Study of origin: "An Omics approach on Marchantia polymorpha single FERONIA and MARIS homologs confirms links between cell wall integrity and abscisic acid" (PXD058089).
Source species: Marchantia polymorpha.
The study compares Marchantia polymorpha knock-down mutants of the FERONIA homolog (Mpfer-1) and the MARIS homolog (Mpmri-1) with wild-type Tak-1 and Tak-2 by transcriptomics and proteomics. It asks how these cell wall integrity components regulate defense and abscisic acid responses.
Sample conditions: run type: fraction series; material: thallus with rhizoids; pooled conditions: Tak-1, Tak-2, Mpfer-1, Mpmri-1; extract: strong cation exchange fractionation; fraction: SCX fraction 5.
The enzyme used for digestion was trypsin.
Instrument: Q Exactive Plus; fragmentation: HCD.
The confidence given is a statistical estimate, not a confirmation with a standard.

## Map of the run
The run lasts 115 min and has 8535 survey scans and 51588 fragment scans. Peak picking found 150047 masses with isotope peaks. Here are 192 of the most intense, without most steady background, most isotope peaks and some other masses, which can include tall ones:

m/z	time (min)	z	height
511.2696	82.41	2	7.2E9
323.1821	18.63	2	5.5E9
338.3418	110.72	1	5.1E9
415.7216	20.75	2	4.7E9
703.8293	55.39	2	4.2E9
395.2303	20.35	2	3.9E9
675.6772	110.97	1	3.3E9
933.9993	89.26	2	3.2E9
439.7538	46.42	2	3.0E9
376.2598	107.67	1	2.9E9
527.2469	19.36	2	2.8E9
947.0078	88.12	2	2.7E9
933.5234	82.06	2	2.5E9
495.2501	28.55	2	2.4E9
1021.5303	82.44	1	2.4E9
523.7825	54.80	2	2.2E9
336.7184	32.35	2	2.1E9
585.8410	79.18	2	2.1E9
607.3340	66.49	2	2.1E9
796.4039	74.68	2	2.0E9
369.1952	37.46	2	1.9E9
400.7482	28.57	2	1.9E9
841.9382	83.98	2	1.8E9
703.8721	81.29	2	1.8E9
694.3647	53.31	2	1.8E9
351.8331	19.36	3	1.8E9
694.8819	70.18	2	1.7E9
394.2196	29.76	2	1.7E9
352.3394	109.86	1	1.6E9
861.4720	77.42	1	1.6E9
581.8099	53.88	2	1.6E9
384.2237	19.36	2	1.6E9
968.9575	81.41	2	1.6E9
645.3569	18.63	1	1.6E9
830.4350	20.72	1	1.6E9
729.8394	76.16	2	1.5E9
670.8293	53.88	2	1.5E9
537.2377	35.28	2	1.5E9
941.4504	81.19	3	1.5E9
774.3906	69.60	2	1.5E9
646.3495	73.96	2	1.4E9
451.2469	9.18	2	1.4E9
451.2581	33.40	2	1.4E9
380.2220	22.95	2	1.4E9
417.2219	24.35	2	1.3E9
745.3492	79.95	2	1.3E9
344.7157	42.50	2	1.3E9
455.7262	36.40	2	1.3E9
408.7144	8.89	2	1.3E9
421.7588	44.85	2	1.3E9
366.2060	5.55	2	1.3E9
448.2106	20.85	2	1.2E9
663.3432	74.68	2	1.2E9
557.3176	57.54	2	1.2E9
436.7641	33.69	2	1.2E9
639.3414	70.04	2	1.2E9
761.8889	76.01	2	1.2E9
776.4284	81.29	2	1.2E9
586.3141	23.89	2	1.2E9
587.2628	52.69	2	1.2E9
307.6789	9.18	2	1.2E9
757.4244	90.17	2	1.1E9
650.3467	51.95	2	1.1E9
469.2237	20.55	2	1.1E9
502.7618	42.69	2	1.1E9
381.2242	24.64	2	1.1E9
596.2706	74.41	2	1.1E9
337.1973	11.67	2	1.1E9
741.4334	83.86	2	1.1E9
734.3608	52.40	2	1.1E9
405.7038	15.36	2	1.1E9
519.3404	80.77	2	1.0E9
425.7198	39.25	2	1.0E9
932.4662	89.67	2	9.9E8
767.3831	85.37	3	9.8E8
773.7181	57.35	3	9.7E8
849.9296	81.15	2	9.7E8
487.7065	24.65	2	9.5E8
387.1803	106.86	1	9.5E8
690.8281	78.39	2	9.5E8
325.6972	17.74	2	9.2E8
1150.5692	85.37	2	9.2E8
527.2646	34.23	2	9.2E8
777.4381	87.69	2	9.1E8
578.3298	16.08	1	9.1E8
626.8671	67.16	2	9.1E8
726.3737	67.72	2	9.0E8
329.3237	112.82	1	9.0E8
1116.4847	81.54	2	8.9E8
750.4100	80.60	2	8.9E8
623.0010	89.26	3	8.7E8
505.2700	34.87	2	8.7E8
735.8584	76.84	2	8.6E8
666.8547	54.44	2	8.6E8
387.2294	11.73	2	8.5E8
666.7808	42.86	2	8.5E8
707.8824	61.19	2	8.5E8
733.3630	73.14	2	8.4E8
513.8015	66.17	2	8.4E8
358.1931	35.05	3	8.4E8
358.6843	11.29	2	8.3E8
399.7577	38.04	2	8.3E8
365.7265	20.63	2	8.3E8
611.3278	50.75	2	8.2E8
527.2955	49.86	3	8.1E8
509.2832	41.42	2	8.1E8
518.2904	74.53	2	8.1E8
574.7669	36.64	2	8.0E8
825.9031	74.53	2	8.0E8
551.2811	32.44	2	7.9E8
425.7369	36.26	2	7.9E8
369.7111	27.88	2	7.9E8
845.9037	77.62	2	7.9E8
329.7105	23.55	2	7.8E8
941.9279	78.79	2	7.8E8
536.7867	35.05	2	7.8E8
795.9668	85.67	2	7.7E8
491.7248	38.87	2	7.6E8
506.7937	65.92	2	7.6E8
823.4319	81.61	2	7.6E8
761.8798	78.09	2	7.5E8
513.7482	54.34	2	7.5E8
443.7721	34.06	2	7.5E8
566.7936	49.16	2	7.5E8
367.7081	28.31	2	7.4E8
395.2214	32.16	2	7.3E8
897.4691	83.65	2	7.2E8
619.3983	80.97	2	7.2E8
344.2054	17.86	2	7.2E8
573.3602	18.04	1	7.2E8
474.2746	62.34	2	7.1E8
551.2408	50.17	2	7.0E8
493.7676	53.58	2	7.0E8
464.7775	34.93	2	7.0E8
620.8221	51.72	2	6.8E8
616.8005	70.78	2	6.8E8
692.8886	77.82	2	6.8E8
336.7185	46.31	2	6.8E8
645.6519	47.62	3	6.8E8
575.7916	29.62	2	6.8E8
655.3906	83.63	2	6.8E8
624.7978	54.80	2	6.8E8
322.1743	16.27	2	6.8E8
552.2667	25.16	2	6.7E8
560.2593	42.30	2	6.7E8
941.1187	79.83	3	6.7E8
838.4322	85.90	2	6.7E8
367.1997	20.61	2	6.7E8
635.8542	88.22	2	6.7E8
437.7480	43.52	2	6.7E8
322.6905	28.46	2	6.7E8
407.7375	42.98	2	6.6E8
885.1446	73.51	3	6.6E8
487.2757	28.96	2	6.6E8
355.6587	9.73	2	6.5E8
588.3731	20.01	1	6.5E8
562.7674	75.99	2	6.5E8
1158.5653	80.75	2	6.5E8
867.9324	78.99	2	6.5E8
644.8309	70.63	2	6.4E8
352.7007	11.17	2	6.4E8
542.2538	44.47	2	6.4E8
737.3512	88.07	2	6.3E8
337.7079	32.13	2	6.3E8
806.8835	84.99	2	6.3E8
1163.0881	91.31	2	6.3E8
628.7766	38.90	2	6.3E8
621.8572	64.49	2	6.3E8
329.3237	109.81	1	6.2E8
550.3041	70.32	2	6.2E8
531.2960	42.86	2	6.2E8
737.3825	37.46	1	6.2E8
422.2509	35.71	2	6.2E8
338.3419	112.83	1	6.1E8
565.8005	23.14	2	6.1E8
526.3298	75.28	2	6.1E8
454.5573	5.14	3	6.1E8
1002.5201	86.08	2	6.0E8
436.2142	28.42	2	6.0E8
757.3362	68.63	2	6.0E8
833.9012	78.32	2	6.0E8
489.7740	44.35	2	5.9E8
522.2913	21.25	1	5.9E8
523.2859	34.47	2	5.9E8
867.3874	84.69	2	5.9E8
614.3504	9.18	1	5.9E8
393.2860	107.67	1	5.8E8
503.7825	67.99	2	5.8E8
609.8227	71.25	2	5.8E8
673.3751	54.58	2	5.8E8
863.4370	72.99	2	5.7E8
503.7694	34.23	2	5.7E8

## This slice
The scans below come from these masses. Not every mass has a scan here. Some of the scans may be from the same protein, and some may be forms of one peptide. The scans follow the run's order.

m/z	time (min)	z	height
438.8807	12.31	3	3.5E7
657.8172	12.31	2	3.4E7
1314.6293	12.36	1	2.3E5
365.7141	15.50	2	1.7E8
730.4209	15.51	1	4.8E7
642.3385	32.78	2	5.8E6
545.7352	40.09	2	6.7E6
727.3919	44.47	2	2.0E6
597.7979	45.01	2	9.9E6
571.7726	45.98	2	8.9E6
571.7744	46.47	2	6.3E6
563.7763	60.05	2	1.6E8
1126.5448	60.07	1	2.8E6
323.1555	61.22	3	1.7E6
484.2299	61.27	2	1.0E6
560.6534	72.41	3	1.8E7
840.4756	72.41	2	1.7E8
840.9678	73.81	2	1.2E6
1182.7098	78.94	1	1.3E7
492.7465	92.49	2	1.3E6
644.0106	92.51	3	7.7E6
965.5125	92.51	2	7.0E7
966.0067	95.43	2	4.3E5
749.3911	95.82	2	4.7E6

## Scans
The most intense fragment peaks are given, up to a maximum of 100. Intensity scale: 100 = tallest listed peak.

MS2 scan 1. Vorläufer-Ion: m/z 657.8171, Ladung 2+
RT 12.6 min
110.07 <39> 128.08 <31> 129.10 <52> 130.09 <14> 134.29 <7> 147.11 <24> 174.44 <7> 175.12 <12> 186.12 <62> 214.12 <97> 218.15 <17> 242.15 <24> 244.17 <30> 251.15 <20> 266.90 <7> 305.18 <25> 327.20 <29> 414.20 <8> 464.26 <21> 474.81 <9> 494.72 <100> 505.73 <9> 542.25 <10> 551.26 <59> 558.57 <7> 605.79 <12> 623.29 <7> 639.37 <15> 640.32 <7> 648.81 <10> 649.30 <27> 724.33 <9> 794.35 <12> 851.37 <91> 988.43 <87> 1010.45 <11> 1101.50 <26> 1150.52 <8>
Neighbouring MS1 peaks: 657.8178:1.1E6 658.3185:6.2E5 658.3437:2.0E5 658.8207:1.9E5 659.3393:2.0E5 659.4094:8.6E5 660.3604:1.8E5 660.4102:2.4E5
Top candidate: NVIHGSDSAESAK
Probability: 0.99
Peak assignments: 110.07 = immonium H, 129.10 = y1-H2O, 130.09 = y1-NH3, 147.11 = y1, 186.12 = a2, 214.12 = b2, 218.15 = y2, 251.15 = int IH, 305.18 = y3, 327.20 = b3, 464.26 = b4, 494.72 = y10++, 505.73 = b10++, 542.25 = y11-H2O++, 551.26 = y11++, 648.81 = p-H2O++, 649.30 = p-NH3++, 794.35 = y8, 851.37 = y9, 988.43 = y10, 1010.45 = b10, 1101.50 = y11, 1150.52 = b12-H2O

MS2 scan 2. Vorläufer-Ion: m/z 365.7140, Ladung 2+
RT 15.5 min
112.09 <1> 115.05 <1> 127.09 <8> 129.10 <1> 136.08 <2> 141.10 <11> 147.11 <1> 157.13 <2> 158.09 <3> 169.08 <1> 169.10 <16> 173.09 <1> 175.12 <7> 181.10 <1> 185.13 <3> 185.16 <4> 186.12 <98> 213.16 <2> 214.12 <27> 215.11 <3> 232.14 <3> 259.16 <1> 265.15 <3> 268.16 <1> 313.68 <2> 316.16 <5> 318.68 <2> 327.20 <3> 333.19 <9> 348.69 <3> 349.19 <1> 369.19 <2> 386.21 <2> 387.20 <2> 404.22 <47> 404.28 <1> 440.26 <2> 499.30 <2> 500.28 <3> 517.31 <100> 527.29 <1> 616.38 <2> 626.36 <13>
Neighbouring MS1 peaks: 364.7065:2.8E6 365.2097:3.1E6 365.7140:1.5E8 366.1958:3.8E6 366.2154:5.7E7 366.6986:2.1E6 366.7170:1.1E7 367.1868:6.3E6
Top candidate: NVIATGR
Probability: 0.99
Peak assignments: 112.09 = immonium R-NH3, 157.13 = int IA-CO, 158.09 = y1-NH3, 173.09 = int AT, 175.12 = y1, 185.13 = int IA, 185.16 = int VI-CO, 186.12 = a2, 213.16 = int VI, 214.12 = b2, 215.11 = y2-NH3, 232.14 = y2, 259.16 = y5++, 316.16 = y3-NH3, 327.20 = b3, 333.19 = y3, 386.21 = y4-H2O, 387.20 = y4-NH3, 404.22 = y4, 499.30 = y5-H2O, 500.28 = y5-NH3, 517.31 = y5, 616.38 = y6

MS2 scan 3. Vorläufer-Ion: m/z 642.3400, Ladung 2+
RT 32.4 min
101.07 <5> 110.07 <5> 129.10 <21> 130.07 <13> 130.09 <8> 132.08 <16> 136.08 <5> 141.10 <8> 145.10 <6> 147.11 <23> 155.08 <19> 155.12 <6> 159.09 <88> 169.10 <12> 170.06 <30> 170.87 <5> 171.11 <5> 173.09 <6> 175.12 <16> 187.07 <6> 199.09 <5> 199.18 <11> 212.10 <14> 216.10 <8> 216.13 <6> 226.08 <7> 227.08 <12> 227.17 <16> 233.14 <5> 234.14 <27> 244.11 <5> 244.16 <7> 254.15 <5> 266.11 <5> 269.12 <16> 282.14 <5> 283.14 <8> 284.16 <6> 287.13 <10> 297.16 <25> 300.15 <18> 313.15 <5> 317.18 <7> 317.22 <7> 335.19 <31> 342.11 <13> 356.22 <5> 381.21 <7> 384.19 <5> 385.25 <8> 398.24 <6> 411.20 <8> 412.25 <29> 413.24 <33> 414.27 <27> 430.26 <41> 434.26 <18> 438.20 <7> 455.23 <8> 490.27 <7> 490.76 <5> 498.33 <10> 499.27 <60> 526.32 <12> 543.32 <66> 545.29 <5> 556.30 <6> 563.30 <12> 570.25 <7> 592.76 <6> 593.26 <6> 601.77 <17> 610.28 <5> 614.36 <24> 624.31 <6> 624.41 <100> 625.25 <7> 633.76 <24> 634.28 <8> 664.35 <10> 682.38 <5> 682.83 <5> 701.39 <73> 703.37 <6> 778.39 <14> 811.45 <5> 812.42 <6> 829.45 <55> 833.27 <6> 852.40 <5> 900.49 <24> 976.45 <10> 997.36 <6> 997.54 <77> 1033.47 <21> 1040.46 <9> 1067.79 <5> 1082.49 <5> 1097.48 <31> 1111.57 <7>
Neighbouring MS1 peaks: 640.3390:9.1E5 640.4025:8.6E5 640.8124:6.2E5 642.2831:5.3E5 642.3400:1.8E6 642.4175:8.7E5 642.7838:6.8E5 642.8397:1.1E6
Top candidate: ATNPAQSAPGTIR
Probability: 0.99
Peak assignments: 101.07 = immonium Q, 145.10 = a2, 155.08 = b2-H2O, 173.09 = b2, 175.12 = y1, 269.12 = b3-H2O, 283.14 = int NPA, 287.13 = b3, 297.16 = int PAQ, 313.15 = int TNP, 384.19 = b4, 411.20 = int NPAQ, 438.20 = b5-NH3, 455.23 = b5, 490.27 = y10-H2O++, 490.76 = y10-NH3++, 499.27 = y10++, 543.32 = y5, 556.30 = y11++, 614.36 = y6, 701.39 = y7, 812.42 = y8-NH3, 829.45 = y8, 900.49 = y9, 997.54 = y10

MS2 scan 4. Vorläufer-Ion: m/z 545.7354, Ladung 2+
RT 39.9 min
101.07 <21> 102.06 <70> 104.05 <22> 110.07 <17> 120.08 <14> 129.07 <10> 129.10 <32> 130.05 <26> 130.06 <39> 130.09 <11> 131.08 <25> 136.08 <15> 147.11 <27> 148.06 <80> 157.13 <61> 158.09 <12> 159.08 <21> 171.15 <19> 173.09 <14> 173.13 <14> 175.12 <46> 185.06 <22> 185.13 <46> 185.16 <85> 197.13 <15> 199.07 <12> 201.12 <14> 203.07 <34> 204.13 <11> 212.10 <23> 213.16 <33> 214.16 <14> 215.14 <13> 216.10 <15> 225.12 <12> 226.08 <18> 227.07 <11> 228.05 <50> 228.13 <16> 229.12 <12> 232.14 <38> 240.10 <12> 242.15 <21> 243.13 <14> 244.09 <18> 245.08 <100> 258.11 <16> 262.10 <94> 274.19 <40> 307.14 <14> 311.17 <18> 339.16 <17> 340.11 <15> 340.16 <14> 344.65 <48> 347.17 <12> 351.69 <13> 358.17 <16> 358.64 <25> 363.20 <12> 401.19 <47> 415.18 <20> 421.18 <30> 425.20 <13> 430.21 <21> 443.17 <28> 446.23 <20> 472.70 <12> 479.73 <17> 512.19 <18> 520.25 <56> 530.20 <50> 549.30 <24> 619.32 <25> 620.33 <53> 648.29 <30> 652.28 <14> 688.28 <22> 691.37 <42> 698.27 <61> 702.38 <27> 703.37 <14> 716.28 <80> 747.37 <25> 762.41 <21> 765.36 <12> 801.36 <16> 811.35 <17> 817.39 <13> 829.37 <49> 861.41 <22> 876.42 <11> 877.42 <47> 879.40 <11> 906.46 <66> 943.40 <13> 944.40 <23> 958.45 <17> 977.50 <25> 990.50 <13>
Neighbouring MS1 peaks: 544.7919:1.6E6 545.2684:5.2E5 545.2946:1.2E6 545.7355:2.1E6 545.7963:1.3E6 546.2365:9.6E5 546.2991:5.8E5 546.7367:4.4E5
Top candidate: SAM(+15.99)HSWINE
Probability: 0.99
Peak assignments: 102.06 = immonium E, 104.05 = immonium M, 110.07 = immonium H, 130.05 = y1-H2O, 131.08 = a2, 148.06 = y1, 159.08 = b2, 244.09 = y2-H2O, 245.08 = y2-NH3, 262.10 = y2, 358.64 = b6++, 415.18 = b7++, 443.17 = b4, 512.19 = b5-H2O, 530.20 = b5, 648.29 = y5, 652.28 = b6-CH4SO, 688.28 = a6, 698.27 = b6-H2O, 716.28 = b6, 811.35 = b7-H2O, 829.37 = b7, 879.40 = b8-CH4SO, 943.40 = b8
Another precursor seems to contribute: VLEQVVNC(+57.02)K/2 at m/z 544.79, with 147.11 = y1, 213.16 = b2, 307.14 = y2, 421.18 = y3, 520.25 = y4, 619.32 = y5, 876.42 = y7

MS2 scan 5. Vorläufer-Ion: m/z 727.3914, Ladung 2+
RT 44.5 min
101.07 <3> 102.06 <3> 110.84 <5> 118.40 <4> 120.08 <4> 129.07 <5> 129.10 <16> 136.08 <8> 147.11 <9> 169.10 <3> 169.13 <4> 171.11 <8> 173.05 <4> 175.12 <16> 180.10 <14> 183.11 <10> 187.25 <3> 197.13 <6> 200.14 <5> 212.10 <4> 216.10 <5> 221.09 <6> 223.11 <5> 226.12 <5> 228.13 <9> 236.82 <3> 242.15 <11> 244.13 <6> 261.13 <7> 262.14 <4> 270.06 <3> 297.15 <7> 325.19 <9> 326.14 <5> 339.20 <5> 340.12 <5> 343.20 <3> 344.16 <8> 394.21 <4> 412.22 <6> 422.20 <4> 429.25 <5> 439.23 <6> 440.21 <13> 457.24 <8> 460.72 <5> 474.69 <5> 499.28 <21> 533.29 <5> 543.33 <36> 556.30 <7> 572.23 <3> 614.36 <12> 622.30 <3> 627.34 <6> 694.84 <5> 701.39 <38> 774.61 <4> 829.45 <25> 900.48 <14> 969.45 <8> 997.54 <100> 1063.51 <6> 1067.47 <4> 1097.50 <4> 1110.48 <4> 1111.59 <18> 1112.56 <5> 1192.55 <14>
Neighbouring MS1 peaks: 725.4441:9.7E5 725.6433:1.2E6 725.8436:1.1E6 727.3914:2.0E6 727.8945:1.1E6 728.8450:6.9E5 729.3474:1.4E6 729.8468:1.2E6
Against scan 3, the neutral mass is about 170.10 Da heavier. Recurring here: that scan's y5, y6, y7, y8, y9, y10, y10++ and y11++. Shifted by that mass: scan 3's b2 to 343.20 (b4 here), b3 to 457.24 (b5 here).
Top candidate: IGATNPAQSAPGTIR
Probability: 0.99
Peak assignments: 101.07 = immonium Q, 129.07 = int GA, 169.10 = int PA, 171.11 = b2, 175.12 = y1, 212.10 = int NP, 216.10 = int TN, 226.12 = int APG, 242.15 = b3, 297.15 = int PAQ, 325.19 = b4-H2O, 343.20 = b4, 344.16 = int GATN, 429.25 = y4-NH3, 439.23 = b5-H2O, 440.21 = b5-NH3, 457.24 = b5, 499.28 = y10++, 543.33 = y5, 556.30 = y11++, 614.36 = y6, 701.39 = y7, 829.45 = y8, 900.48 = y9, 997.54 = y10, 1111.59 = y11

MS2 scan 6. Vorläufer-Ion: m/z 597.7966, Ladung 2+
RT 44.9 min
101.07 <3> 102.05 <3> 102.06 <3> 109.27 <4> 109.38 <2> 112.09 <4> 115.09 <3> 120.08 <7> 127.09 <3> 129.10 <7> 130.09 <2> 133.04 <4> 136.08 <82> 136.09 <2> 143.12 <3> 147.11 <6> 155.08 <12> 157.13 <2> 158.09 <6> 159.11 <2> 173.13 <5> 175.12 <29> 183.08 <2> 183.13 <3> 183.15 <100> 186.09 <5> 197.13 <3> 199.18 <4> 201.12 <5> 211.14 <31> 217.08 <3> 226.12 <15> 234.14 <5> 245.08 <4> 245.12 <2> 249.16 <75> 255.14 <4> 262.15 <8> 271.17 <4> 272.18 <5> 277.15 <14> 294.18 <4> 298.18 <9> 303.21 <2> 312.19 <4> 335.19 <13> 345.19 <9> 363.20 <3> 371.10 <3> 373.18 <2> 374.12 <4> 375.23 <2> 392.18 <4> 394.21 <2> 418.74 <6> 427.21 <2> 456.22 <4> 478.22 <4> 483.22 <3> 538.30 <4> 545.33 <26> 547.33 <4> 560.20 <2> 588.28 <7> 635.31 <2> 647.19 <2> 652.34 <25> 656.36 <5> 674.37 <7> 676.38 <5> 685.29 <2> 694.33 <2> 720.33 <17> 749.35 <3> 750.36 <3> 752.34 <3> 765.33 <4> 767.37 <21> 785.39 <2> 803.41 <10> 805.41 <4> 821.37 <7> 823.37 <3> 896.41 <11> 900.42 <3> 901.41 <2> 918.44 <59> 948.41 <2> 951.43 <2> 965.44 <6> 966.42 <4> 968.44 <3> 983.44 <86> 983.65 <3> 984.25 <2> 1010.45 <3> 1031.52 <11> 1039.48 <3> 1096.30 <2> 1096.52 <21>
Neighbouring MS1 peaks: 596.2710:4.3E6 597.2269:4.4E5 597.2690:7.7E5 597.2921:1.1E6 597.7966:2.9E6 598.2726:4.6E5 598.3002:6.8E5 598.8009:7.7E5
Top candidate: YLDEEPITSK
Probability: 0.99
Peak assignments: 102.06 = immonium E, 129.10 = y1-H2O, 130.09 = y1-NH3, 136.08 = immonium Y, 147.11 = y1, 234.14 = y2, 249.16 = a2, 277.15 = b2, 294.18 = int PIT-H2O, 312.19 = int PIT, 335.19 = y3, 374.12 = int DEE, 392.18 = b3, 545.33 = y5, 656.36 = y6-H2O, 674.37 = y6, 803.41 = y7, 900.42 = y8-H2O, 901.41 = y8-NH3, 918.44 = y8, 1031.52 = y9

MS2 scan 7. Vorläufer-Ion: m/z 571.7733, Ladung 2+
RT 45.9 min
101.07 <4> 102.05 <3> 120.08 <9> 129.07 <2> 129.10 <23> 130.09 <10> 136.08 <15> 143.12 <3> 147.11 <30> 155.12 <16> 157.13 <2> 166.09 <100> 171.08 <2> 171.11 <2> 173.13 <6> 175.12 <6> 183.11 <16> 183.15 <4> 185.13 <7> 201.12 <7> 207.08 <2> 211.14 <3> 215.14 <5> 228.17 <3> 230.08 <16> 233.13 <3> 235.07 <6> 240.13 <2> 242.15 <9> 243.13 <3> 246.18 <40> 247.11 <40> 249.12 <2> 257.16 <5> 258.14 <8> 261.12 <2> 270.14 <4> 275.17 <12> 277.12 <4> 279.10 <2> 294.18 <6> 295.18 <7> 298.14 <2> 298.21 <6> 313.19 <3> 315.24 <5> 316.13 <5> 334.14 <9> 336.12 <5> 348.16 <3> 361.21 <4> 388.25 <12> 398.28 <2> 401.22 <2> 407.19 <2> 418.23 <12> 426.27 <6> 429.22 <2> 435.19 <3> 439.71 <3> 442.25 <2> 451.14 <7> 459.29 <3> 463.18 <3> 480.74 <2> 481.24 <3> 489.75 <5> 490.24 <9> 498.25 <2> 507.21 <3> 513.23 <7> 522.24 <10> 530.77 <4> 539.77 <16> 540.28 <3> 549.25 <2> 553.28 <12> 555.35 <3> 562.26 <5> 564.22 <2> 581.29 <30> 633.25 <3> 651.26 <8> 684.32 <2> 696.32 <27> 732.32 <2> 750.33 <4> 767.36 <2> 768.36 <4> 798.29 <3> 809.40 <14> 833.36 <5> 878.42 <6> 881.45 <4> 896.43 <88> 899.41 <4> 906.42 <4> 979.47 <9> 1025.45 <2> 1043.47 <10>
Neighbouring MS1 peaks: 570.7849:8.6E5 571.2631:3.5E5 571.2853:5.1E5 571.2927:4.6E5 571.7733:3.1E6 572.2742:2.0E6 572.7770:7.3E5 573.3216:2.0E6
Top candidate: VM(+15.99)SLDYGDVK
Probability: 0.99
Peak assignments: 129.10 = y1-H2O, 130.09 = y1-NH3, 136.08 = immonium Y, 147.11 = y1, 173.13 = int SL-CO, 183.11 = b2-CH4SO, 201.12 = int SL, 207.08 = int M(+15.99)S-CO, 228.17 = y2-H2O, 235.07 = int M(+15.99)S, 246.18 = y2, 247.11 = b2, 270.14 = b3-CH4SO, 279.10 = int DY, 316.13 = b3-H2O, 334.14 = b3, 336.12 = int DYG, 348.16 = int M(+15.99)SL, 361.21 = y3, 418.23 = y4, 429.22 = b4-H2O, 435.19 = int YGDV, 439.71 = y8-H2O++, 451.14 = int DYGD, 463.18 = int M(+15.99)SLD, 490.24 = y9-CH4SO++, 498.25 = b5-CH4SO, 513.23 = y9-H2O++, 522.24 = y9++, 539.77 = p-CH4SO++, 562.26 = b5, 581.29 = y5, 696.32 = y6, 809.40 = y7, 833.36 = b8-CH4SO, 878.42 = y8-H2O, 896.43 = y8, 979.47 = y9-CH4SO, 1043.47 = y9

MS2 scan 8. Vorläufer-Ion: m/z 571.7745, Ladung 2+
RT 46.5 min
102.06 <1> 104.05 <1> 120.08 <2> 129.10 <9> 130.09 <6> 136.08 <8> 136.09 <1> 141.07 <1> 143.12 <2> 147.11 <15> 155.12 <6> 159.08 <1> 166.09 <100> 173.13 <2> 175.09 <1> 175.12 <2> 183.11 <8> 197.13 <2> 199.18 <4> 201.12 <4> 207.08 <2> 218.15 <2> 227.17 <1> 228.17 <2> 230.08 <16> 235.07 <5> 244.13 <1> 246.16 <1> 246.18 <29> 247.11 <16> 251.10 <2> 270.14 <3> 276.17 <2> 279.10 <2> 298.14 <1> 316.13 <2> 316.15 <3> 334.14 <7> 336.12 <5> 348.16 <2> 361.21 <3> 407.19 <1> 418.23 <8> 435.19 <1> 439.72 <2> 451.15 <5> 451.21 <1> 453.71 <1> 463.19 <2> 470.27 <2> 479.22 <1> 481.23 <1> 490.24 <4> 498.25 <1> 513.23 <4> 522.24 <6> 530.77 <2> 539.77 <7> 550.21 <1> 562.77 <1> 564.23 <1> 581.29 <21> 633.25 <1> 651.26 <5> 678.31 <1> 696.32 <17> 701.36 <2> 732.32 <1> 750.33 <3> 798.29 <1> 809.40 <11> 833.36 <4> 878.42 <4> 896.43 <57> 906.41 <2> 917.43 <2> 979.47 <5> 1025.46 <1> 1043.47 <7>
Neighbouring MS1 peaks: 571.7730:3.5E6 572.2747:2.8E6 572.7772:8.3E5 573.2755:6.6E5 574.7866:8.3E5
Same precursor as scan 7. Shared peaks include scan 7's y3, y4, y5, y6, y7, y8, y9 and y9++.
Top candidate: VM(+15.99)SLDYGDVK
Probability: 0.99
Peak assignments: 104.05 = immonium M, 129.10 = y1-H2O, 130.09 = y1-NH3, 136.08 = immonium Y, 147.11 = y1, 173.13 = int SL-CO, 183.11 = b2-CH4SO, 201.12 = int SL, 207.08 = int M(+15.99)S-CO, 228.17 = y2-H2O, 235.07 = int M(+15.99)S, 246.18 = y2, 247.11 = b2, 251.10 = int DY-CO, 270.14 = b3-CH4SO, 279.10 = int DY, 298.14 = int SLD-H2O, 316.13 = b3-H2O, 316.15 = int SLD, 334.14 = b3, 336.12 = int DYG, 348.16 = int M(+15.99)SL, 361.21 = y3, 418.23 = y4, 435.19 = int YGDV, 439.72 = y8-H2O++, 451.15 = int DYGD, 463.19 = int M(+15.99)SLD, 479.22 = int SLDY, 490.24 = y9-CH4SO++, 498.25 = b5-CH4SO, 513.23 = y9-H2O++, 522.24 = y9++, 539.77 = p-CH4SO++, 581.29 = y5, 678.31 = y6-H2O, 696.32 = y6, 809.40 = y7, 833.36 = b8-CH4SO, 878.42 = y8-H2O, 896.43 = y8, 979.47 = y9-CH4SO, 1025.46 = y9-H2O, 1043.47 = y9

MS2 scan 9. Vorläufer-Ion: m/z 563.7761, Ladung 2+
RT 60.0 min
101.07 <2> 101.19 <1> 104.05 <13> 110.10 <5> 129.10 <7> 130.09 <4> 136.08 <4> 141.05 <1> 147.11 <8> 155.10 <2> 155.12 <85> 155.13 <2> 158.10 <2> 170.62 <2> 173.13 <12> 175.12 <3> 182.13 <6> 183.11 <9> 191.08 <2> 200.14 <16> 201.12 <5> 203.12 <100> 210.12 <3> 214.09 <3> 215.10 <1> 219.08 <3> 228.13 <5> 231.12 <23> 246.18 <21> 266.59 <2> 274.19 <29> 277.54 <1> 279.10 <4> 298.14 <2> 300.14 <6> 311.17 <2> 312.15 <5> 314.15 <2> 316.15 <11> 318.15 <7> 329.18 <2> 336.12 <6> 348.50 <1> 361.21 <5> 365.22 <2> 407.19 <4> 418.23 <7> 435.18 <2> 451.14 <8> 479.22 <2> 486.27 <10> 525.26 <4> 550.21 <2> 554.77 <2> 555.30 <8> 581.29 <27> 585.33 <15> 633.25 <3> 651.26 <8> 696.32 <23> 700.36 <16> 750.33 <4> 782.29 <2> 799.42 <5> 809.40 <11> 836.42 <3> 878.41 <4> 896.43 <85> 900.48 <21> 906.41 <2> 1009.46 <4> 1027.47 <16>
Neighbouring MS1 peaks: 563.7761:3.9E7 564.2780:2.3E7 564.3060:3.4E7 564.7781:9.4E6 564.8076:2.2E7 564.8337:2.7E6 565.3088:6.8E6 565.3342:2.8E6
Against scan 7, the neutral mass is about 15.99 Da lighter. Shared peaks include that scan's y1, y2, y3, y4, y5, y6, y7 and y8. Moved by the same mass: scan 7's b2 to 231.12, b3 to 318.15, y9 to 1027.47.
Top candidate: VMSLDYGDVK
Probability: 0.99
Peak assignments: 104.05 = immonium M, 129.10 = y1-H2O, 130.09 = y1-NH3, 136.08 = immonium Y, 147.11 = y1, 173.13 = int SL-CO, 183.11 = int SL-H2O, 191.08 = int MS-CO, 201.12 = int SL, 203.12 = a2, 215.10 = int DV, 219.08 = int MS, 231.12 = b2, 246.18 = y2, 279.10 = int DY, 298.14 = int SLD-H2O, 300.14 = b3-H2O, 316.15 = int SLD, 318.15 = b3, 336.12 = int DYG, 361.21 = y3, 418.23 = y4, 554.77 = p-H2O++, 581.29 = y5, 696.32 = y6, 809.40 = y7, 896.43 = y8, 1009.46 = y9-H2O, 1027.47 = y9
Another precursor seems to contribute: QVTVDVPDVR/2 at m/z 564.31, with 175.12 = y1, 228.13 = b2, 274.19 = y2, 329.18 = b3, 486.27 = y4, 585.33 = y5, 700.36 = y6, 900.48 = y8

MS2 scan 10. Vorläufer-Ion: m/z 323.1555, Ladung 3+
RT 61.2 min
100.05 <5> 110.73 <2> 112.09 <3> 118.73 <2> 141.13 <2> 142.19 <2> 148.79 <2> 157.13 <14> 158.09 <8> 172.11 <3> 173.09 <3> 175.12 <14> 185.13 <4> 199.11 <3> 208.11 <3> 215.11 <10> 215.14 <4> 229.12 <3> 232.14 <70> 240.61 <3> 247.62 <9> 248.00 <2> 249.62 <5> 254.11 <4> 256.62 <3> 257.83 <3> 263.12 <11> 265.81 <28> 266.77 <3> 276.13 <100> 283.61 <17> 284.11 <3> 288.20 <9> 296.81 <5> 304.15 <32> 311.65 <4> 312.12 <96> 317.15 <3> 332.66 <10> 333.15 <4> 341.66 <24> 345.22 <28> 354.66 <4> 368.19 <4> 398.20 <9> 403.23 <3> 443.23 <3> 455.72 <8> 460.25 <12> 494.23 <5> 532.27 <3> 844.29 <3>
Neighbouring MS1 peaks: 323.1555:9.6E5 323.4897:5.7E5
Top candidate: GDLAIDIGR, carrying a calcium ion in place of two protons (+37.947 Da) at an undetermined site
Probability: 0.90
Peak assignments: 112.09 = immonium R-NH3, 158.09 = y1-NH3, 175.12 = y1, 215.11 = y2-NH3, 232.14 = y2, 265.81 = y7+++, 304.15 = y8+++, 317.15 = p-H2O+++, 332.66 = y6-H2O++, 333.15 = y6-NH3++, 341.66 = y6++, 345.22 = y3, 398.20 = y7++, 455.72 = y8++

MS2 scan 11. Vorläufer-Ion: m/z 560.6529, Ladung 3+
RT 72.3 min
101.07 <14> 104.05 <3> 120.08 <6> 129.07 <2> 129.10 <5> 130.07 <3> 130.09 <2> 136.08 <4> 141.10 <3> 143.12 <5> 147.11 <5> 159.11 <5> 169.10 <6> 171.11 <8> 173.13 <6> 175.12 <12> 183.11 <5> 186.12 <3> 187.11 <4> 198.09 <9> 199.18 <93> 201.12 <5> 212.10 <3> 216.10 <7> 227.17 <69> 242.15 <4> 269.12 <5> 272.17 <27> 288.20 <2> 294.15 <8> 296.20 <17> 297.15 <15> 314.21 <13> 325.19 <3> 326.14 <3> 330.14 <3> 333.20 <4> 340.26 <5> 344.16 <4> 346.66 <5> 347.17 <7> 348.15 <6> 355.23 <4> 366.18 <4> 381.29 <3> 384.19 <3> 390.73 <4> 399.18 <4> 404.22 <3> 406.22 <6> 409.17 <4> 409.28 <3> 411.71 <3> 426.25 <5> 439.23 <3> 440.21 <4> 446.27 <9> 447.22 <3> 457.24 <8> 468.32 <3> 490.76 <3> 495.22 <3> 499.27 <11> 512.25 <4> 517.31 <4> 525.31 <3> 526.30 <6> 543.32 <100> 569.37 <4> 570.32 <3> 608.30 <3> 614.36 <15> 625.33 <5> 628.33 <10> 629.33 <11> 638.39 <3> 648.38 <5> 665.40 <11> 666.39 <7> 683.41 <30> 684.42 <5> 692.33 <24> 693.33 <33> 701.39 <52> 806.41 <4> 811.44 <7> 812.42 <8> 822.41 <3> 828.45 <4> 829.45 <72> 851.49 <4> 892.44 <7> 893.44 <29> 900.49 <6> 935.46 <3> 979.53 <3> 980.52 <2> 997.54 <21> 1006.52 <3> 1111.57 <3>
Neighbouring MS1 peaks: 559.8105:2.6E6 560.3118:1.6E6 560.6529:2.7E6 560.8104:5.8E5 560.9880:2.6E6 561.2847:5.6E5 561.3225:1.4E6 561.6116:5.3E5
Relative to scan 5, the neutral mass is about 226.17 Da heavier. Shared peaks include that scan's y5, y6, y7, y8, y9, y10, y10++ and y11. Shifted by that mass: scan 5's b3 to 468.32 (b5 here), b4 to 569.37 (b6 here), b5 to 683.41 (b7 here).
Top candidate: LLIGATNPAQSAPGTIR
Probability: 0.99
Peak assignments: 101.07 = immonium Q, 129.07 = int GA, 141.10 = int PA-CO, 143.12 = int IG-CO, 169.10 = int PA, 171.11 = int IG, 175.12 = y1, 186.12 = y3-H2O++, 198.09 = int TN-H2O, 199.18 = a2, 212.10 = int NP, 216.10 = int TN, 227.17 = b2, 242.15 = int IGA, 272.17 = y5++, 288.20 = y2, 297.15 = int PAQ, 340.26 = b3, 344.16 = int GATN, 355.23 = int LIGA, 384.19 = int ATNP, 406.22 = y8-H2O++, 446.27 = y4, 468.32 = b5, 490.76 = y10-NH3++, 499.27 = y10++, 526.30 = y5-NH3, 543.32 = y5, 569.37 = b6, 614.36 = y6, 665.40 = b7-H2O, 666.39 = b7-NH3, 683.41 = b7, 701.39 = y7, 811.44 = y8-H2O, 812.42 = y8-NH3, 829.45 = y8, 851.49 = b9, 900.49 = y9, 979.53 = y10-H2O, 980.52 = y10-NH3, 997.54 = y10, 1111.57 = y11

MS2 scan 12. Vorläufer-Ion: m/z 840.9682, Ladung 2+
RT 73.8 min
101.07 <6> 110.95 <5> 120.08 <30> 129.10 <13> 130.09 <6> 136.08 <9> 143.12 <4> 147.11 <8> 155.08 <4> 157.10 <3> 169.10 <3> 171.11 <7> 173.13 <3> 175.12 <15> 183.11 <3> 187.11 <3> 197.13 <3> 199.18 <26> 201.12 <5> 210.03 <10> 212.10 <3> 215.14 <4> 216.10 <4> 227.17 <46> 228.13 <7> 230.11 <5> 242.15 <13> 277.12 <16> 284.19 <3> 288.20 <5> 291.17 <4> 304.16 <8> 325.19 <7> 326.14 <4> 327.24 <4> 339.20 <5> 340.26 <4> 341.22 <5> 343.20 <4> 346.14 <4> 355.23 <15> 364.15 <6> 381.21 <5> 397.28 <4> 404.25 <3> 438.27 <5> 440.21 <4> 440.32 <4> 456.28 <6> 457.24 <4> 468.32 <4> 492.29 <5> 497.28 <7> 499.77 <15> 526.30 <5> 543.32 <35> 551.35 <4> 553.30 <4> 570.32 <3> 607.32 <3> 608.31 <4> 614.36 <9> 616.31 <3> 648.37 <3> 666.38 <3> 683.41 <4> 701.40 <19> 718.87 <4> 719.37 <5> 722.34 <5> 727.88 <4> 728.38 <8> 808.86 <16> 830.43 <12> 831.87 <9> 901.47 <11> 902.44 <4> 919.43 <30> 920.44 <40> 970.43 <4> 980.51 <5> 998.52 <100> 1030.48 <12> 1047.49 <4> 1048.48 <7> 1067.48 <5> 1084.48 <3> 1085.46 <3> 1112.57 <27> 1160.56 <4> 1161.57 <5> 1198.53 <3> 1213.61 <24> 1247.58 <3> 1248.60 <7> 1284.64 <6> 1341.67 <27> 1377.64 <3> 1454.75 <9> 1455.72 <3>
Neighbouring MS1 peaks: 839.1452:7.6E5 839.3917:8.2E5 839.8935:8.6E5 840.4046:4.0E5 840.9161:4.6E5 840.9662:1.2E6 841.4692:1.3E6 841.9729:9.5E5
Against scan 11, this peptide measures about 0.98 Da heavier. The peaks in common include that scan's b3, b5, b7, y1, y2, y5, y6 and y7. Moved by the same mass, divided by the ion's charge: scan 11's y8 to 830.43, y9 to 901.47, y10 to 998.52, y10++ to 499.77, y11 to 1112.57.
Top candidate: LLIGATNPAQ(+0.98)SAPGTIR
Probability: 0.99
Peak assignments: 143.12 = int IG-CO, 155.08 = int PG, 169.10 = int PA, 171.11 = int IG, 175.12 = y1, 197.13 = int TI-H2O, 199.18 = a2, 212.10 = int NP, 215.14 = int TI, 216.10 = int TN, 227.17 = b2, 230.11 = int GAT, 242.15 = int IGA, 284.19 = int LIG, 288.20 = y2, 340.26 = b3, 343.20 = int IGAT, 355.23 = int LIGA, 397.28 = b4, 440.32 = a5, 468.32 = b5, 499.77 = y10++, 526.30 = y5-NH3, 543.32 = y5, 551.35 = b6-H2O, 607.32 = y12++, 614.36 = y6, 666.38 = b7-NH3, 683.41 = b7, 701.40 = y7, 718.87 = y15-H2O++, 719.37 = y15-NH3++, 727.88 = y15++, 830.43 = y8, 901.47 = y9, 980.51 = y10-H2O, 998.52 = y10, 1112.57 = y11, 1213.61 = y12, 1284.64 = y13, 1341.67 = y14, 1454.75 = y15

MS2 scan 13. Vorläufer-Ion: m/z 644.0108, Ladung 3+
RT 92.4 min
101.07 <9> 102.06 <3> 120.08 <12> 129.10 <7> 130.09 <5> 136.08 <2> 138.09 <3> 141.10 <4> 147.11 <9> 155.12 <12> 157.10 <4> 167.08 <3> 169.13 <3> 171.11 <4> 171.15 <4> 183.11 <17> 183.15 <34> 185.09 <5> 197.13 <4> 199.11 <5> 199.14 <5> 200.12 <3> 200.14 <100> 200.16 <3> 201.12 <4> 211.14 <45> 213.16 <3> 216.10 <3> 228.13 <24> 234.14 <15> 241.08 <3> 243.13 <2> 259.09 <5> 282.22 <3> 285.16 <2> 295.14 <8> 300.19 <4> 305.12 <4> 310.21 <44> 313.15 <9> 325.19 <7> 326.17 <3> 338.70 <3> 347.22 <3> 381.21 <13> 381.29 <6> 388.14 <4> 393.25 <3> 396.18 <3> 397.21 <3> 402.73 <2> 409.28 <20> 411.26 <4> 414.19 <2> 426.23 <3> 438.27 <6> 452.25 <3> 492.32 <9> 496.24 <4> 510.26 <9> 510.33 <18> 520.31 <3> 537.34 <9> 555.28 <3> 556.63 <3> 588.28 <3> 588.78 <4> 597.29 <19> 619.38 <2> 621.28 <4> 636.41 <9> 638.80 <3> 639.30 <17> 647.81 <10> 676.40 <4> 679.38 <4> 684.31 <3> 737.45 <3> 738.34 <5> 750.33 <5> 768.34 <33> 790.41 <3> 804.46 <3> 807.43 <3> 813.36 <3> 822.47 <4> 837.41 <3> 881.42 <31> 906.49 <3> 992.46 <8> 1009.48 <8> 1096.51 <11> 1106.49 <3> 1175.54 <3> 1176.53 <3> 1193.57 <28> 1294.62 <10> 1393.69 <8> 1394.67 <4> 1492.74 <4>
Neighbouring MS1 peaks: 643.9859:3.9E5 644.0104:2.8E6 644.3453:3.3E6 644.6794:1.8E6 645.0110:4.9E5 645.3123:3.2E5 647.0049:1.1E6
Top candidate: NLPIVVTPSQLEEEFSK
Probability: 0.99
Peak assignments: 101.07 = immonium Q, 102.06 = immonium E, 120.08 = immonium F, 129.10 = y1-H2O, 130.09 = y1-NH3, 147.11 = y1, 157.10 = int PS-CO, 167.08 = int PS-H2O, 171.11 = int TP-CO, 171.15 = int VV-CO, 183.11 = int VT-H2O, 183.15 = int LP-CO, 185.09 = int PS, 199.11 = int TP, 199.14 = int VV, 200.14 = a2, 201.12 = int VT, 211.14 = int LP, 213.16 = int IV, 216.10 = int SQ, 228.13 = b2, 234.14 = y2, 241.08 = int EE-H2O, 243.13 = int LE, 259.09 = int EE, 295.14 = int PSQ-H2O, 300.19 = int VVT, 310.21 = int PIV, 313.15 = int PSQ, 325.19 = b3, 381.21 = y3, 388.14 = int EEE, 409.28 = int PIVV, 414.19 = int TPSQ, 426.23 = int PSQL, 438.27 = b4, 496.24 = y8-H2O++, 510.26 = y4, 510.33 = int PIVVT, 520.31 = b5-NH3, 537.34 = b5, 588.28 = y10-H2O++, 588.78 = y10-H2O++ M+1, 597.29 = y10++, 619.38 = b6-NH3, 621.28 = y5-H2O, 636.41 = b6, 638.80 = y11-H2O++, 639.30 = y5, 647.81 = y11++, 737.45 = b7, 750.33 = y6-H2O, 768.34 = y6, 881.42 = y7, 992.46 = y8-NH3, 1009.48 = y8, 1096.51 = y9, 1176.53 = y10-NH3, 1193.57 = y10, 1294.62 = y11, 1393.69 = y12, 1492.74 = y13

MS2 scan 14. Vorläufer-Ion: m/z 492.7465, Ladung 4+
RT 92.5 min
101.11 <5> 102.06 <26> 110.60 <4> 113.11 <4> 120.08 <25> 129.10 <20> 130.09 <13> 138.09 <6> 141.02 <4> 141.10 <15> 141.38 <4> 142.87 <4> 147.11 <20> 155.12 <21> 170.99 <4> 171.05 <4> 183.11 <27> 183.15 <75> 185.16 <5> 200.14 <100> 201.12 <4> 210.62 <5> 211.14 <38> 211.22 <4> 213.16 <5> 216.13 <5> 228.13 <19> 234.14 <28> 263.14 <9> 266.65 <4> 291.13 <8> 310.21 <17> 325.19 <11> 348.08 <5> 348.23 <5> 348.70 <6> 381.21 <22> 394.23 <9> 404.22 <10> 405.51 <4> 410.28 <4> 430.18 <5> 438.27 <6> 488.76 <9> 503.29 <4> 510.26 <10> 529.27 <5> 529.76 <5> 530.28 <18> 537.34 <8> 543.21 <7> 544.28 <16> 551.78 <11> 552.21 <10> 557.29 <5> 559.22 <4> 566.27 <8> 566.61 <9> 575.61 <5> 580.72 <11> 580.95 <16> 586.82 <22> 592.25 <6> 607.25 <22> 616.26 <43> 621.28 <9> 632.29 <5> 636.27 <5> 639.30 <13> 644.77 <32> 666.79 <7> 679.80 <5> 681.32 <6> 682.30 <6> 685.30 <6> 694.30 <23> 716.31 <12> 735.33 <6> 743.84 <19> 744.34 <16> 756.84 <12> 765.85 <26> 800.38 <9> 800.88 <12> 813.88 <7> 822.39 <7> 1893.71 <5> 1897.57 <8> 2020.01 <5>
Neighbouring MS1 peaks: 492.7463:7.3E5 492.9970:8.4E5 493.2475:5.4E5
Compared with scan 13, this peptide measures about 37.95 Da heavier. Recurring here: scan 13's b3, b4, b5, y1, y2, y3, y4 and y5. Moved by the same mass, divided by the ion's charge: that scan's y10++ to 616.26, y11++ to 666.79.
Top candidate: NLPIVVTPSQLEEEFSK, carrying a calcium ion in place of two protons (+37.947 Da) at an undetermined site
Probability: 0.90
Peak assignments: 101.11 = immonium K, 102.06 = immonium E, 120.08 = immonium F, 129.10 = y1-H2O, 130.09 = y1-NH3, 147.11 = y1, 200.14 = a2, 216.13 = y2-H2O, 228.13 = b2, 234.14 = y2, 310.21 = int PIV, 325.19 = b3, 381.21 = y3, 410.28 = a4, 438.27 = b4, 510.26 = y4, 537.34 = b5, 559.22 = y9-NH3++, 607.25 = y10-H2O++, 616.26 = y10++, 621.28 = y5-H2O, 639.30 = y5, 666.79 = y11++, 716.31 = y12++, 756.84 = y13-H2O++, 765.85 = y13++, 813.88 = y14-NH3++, 822.39 = y14++

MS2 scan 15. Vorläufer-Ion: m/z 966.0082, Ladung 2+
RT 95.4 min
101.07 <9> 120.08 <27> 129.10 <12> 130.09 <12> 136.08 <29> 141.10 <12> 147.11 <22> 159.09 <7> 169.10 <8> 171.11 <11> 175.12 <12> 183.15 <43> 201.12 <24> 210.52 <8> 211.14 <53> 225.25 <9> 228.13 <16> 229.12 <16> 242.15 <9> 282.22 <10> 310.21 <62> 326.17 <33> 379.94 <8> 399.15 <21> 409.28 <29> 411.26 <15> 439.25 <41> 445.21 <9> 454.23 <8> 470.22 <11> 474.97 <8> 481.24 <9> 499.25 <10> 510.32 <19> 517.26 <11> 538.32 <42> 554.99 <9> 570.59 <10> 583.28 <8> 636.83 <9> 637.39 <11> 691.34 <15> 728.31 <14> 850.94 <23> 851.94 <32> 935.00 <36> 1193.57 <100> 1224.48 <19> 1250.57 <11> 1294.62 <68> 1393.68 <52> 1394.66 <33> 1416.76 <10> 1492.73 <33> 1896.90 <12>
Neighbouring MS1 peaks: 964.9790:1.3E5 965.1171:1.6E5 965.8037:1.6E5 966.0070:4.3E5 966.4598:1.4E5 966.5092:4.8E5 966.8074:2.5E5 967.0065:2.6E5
Relative to scan 13, this peptide measures about 0.99 Da heavier. The peaks in common include that scan's y1, y10, y11, y12 and y13. Shifted by that mass: scan 13's b3 to 326.17, b4 to 439.25, b5 to 538.32, b6 to 637.39.
Top candidate: N(+0.98)LPIVVTPSQLEEEFSK
Probability: 0.85
Peak assignments: 101.07 = immonium Q, 120.08 = immonium F, 129.10 = y1-H2O, 130.09 = y1-NH3, 147.11 = y1, 183.15 = int LP-CO, 201.12 = a2, 211.14 = int LP, 229.12 = b2, 242.15 = int QL, 310.21 = int PIV, 326.17 = b3, 409.28 = int PIVV, 439.25 = b4, 510.32 = a5, 538.32 = b5, 637.39 = b6, 851.94 = y15++, 1193.57 = y10, 1294.62 = y11, 1393.68 = y12, 1492.73 = y13

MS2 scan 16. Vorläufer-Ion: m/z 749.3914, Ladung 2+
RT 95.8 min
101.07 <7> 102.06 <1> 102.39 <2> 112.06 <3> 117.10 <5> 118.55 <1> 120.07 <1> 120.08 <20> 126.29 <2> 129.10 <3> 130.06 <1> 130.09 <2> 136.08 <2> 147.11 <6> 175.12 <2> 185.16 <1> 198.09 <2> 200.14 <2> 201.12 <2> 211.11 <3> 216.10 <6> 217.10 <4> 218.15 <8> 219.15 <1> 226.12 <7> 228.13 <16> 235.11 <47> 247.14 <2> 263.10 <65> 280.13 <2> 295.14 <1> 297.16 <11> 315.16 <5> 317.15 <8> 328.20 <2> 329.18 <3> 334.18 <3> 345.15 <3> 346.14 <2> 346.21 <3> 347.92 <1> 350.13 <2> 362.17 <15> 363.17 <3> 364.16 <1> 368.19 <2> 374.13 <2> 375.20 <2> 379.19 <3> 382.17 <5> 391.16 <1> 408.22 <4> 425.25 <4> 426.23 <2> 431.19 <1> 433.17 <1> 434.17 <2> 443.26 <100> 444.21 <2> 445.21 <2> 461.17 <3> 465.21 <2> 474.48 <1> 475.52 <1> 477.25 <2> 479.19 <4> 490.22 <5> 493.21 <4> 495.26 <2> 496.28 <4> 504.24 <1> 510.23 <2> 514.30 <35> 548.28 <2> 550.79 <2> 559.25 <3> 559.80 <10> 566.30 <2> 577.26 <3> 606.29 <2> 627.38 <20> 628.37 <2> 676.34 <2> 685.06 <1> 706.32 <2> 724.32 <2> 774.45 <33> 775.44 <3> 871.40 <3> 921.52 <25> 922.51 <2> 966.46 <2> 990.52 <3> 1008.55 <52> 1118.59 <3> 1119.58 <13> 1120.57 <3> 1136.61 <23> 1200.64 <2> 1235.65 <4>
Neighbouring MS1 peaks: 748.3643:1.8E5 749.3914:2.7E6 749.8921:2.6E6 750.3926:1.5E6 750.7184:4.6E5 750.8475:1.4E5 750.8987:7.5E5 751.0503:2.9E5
Top candidate: N(+0.98)FVQSFFLAPQAK
Probability: 0.99
Peak assignments: 101.07 = immonium Q, 120.08 = immonium F, 129.10 = y1-H2O, 130.09 = y1-NH3, 147.11 = y1, 198.09 = int QS-H2O, 200.14 = y2-H2O, 201.12 = y2-NH3, 216.10 = int QS, 218.15 = y2, 219.15 = int FV-CO, 226.12 = int PQ, 228.13 = int VQ, 235.11 = a2, 247.14 = int FV, 263.10 = b2, 295.14 = int FF, 297.16 = int APQ, 315.16 = int VQS, 328.20 = y3-H2O, 329.18 = y3-NH3, 334.18 = a3, 345.15 = int QSF-H2O, 346.21 = y3, 362.17 = b3, 363.17 = int QSF, 364.16 = int SFF-H2O, 368.19 = int APQA, 375.20 = int FVQ, 382.17 = int SFF, 408.22 = int FFL, 425.25 = y4-H2O, 426.23 = y4-NH3, 443.26 = y4, 490.22 = b4, 495.26 = int SFFL, 510.23 = int QSFF, 514.30 = y5, 559.25 = b5-H2O, 559.80 = y10-H2O++, 577.26 = b5, 627.38 = y6, 706.32 = b6-H2O, 724.32 = b6, 774.45 = y7, 871.40 = b7, 921.52 = y8, 1008.55 = y9, 1118.59 = y10-H2O, 1119.58 = y10-NH3, 1136.61 = y10

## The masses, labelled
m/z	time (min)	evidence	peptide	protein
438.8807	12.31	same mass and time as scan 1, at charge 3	NVIHGSDSAESAK	nucleoside-diphosphate kinase (A0AAF6AQ45)
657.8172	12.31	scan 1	NVIHGSDSAESAK	nucleoside-diphosphate kinase (A0AAF6AQ45)
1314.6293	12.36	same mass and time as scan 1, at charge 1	NVIHGSDSAESAK	nucleoside-diphosphate kinase (A0AAF6AQ45)
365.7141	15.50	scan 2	NVIATGR	nucleoside-diphosphate kinase (A0AAF6AQ45)
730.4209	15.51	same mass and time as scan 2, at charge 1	NVIATGR	nucleoside-diphosphate kinase (A0AAF6AQ45)
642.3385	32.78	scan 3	ATNPAQSAPGTIR	nucleoside-diphosphate kinase (A0AAF6AQ45)
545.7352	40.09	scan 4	SAM(+15.99)HSWINE	nucleoside-diphosphate kinase (A0AAF6AQ45)
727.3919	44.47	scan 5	IGATNPAQSAPGTIR	nucleoside-diphosphate kinase (A0AAF6AQ45)
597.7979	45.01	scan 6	YLDEEPITSK	NTF2 domain-containing protein (A0A176WNK1)
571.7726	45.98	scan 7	VM(+15.99)SLDYGDVK	NTF2 domain-containing protein (A0A176WNK1)
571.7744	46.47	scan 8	VM(+15.99)SLDYGDVK	NTF2 domain-containing protein (A0A176WNK1)
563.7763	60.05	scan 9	VMSLDYGDVK	NTF2 domain-containing protein (A0A176WNK1)
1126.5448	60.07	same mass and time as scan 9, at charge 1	VMSLDYGDVK	NTF2 domain-containing protein (A0A176WNK1)
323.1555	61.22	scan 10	GDLAIDIGR plus a calcium ion in place of two protons (+37.947 Da), site not determined	nucleoside-diphosphate kinase (A0AAF6AQ45)
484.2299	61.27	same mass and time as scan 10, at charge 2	GDLAIDIGR and a calcium ion in place of two protons (+37.947 Da), position not fixed by the fragments	nucleoside-diphosphate kinase (A0AAF6AQ45)
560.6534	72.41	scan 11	LLIGATNPAQSAPGTIR	nucleoside-diphosphate kinase (A0AAF6AQ45)
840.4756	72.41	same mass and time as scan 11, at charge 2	LLIGATNPAQSAPGTIR	nucleoside-diphosphate kinase (A0AAF6AQ45)
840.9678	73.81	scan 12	LLIGATNPAQ(+0.98)SAPGTIR	nucleoside-diphosphate kinase (A0AAF6AQ45)
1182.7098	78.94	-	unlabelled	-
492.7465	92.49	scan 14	NLPIVVTPSQLEEEFSK plus a calcium ion in place of two protons (+37.947 Da), site not determined	NTF2 domain-containing protein (A0A176WNK1)
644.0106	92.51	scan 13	NLPIVVTPSQLEEEFSK	NTF2 domain-containing protein (A0A176WNK1)
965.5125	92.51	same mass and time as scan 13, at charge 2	NLPIVVTPSQLEEEFSK	NTF2 domain-containing protein (A0A176WNK1)
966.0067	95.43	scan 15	N(+0.98)LPIVVTPSQLEEEFSK	NTF2 domain-containing protein (A0A176WNK1)
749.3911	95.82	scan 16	N(+0.98)FVQSFFLAPQAK	NTF2 domain-containing protein (A0A176WNK1)

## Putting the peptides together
- Scans 1, 2, 3, 4, 5, 10, 11 and 12: 7 peptides of nucleoside-diphosphate kinase (Mp_1g14450, A0AAF6AQ45). These scans cover residues 80-125 and 141-149 of its 149 residues.
- Scans 6, 7, 8, 9, 13, 14, 15 and 16: 4 peptides of NTF2 domain-containing protein (AXG93_1593s1500, A0A176WNK1). These scans cover residues 71-80, 113-125, 136-145 and 323-339 of its 523 residues.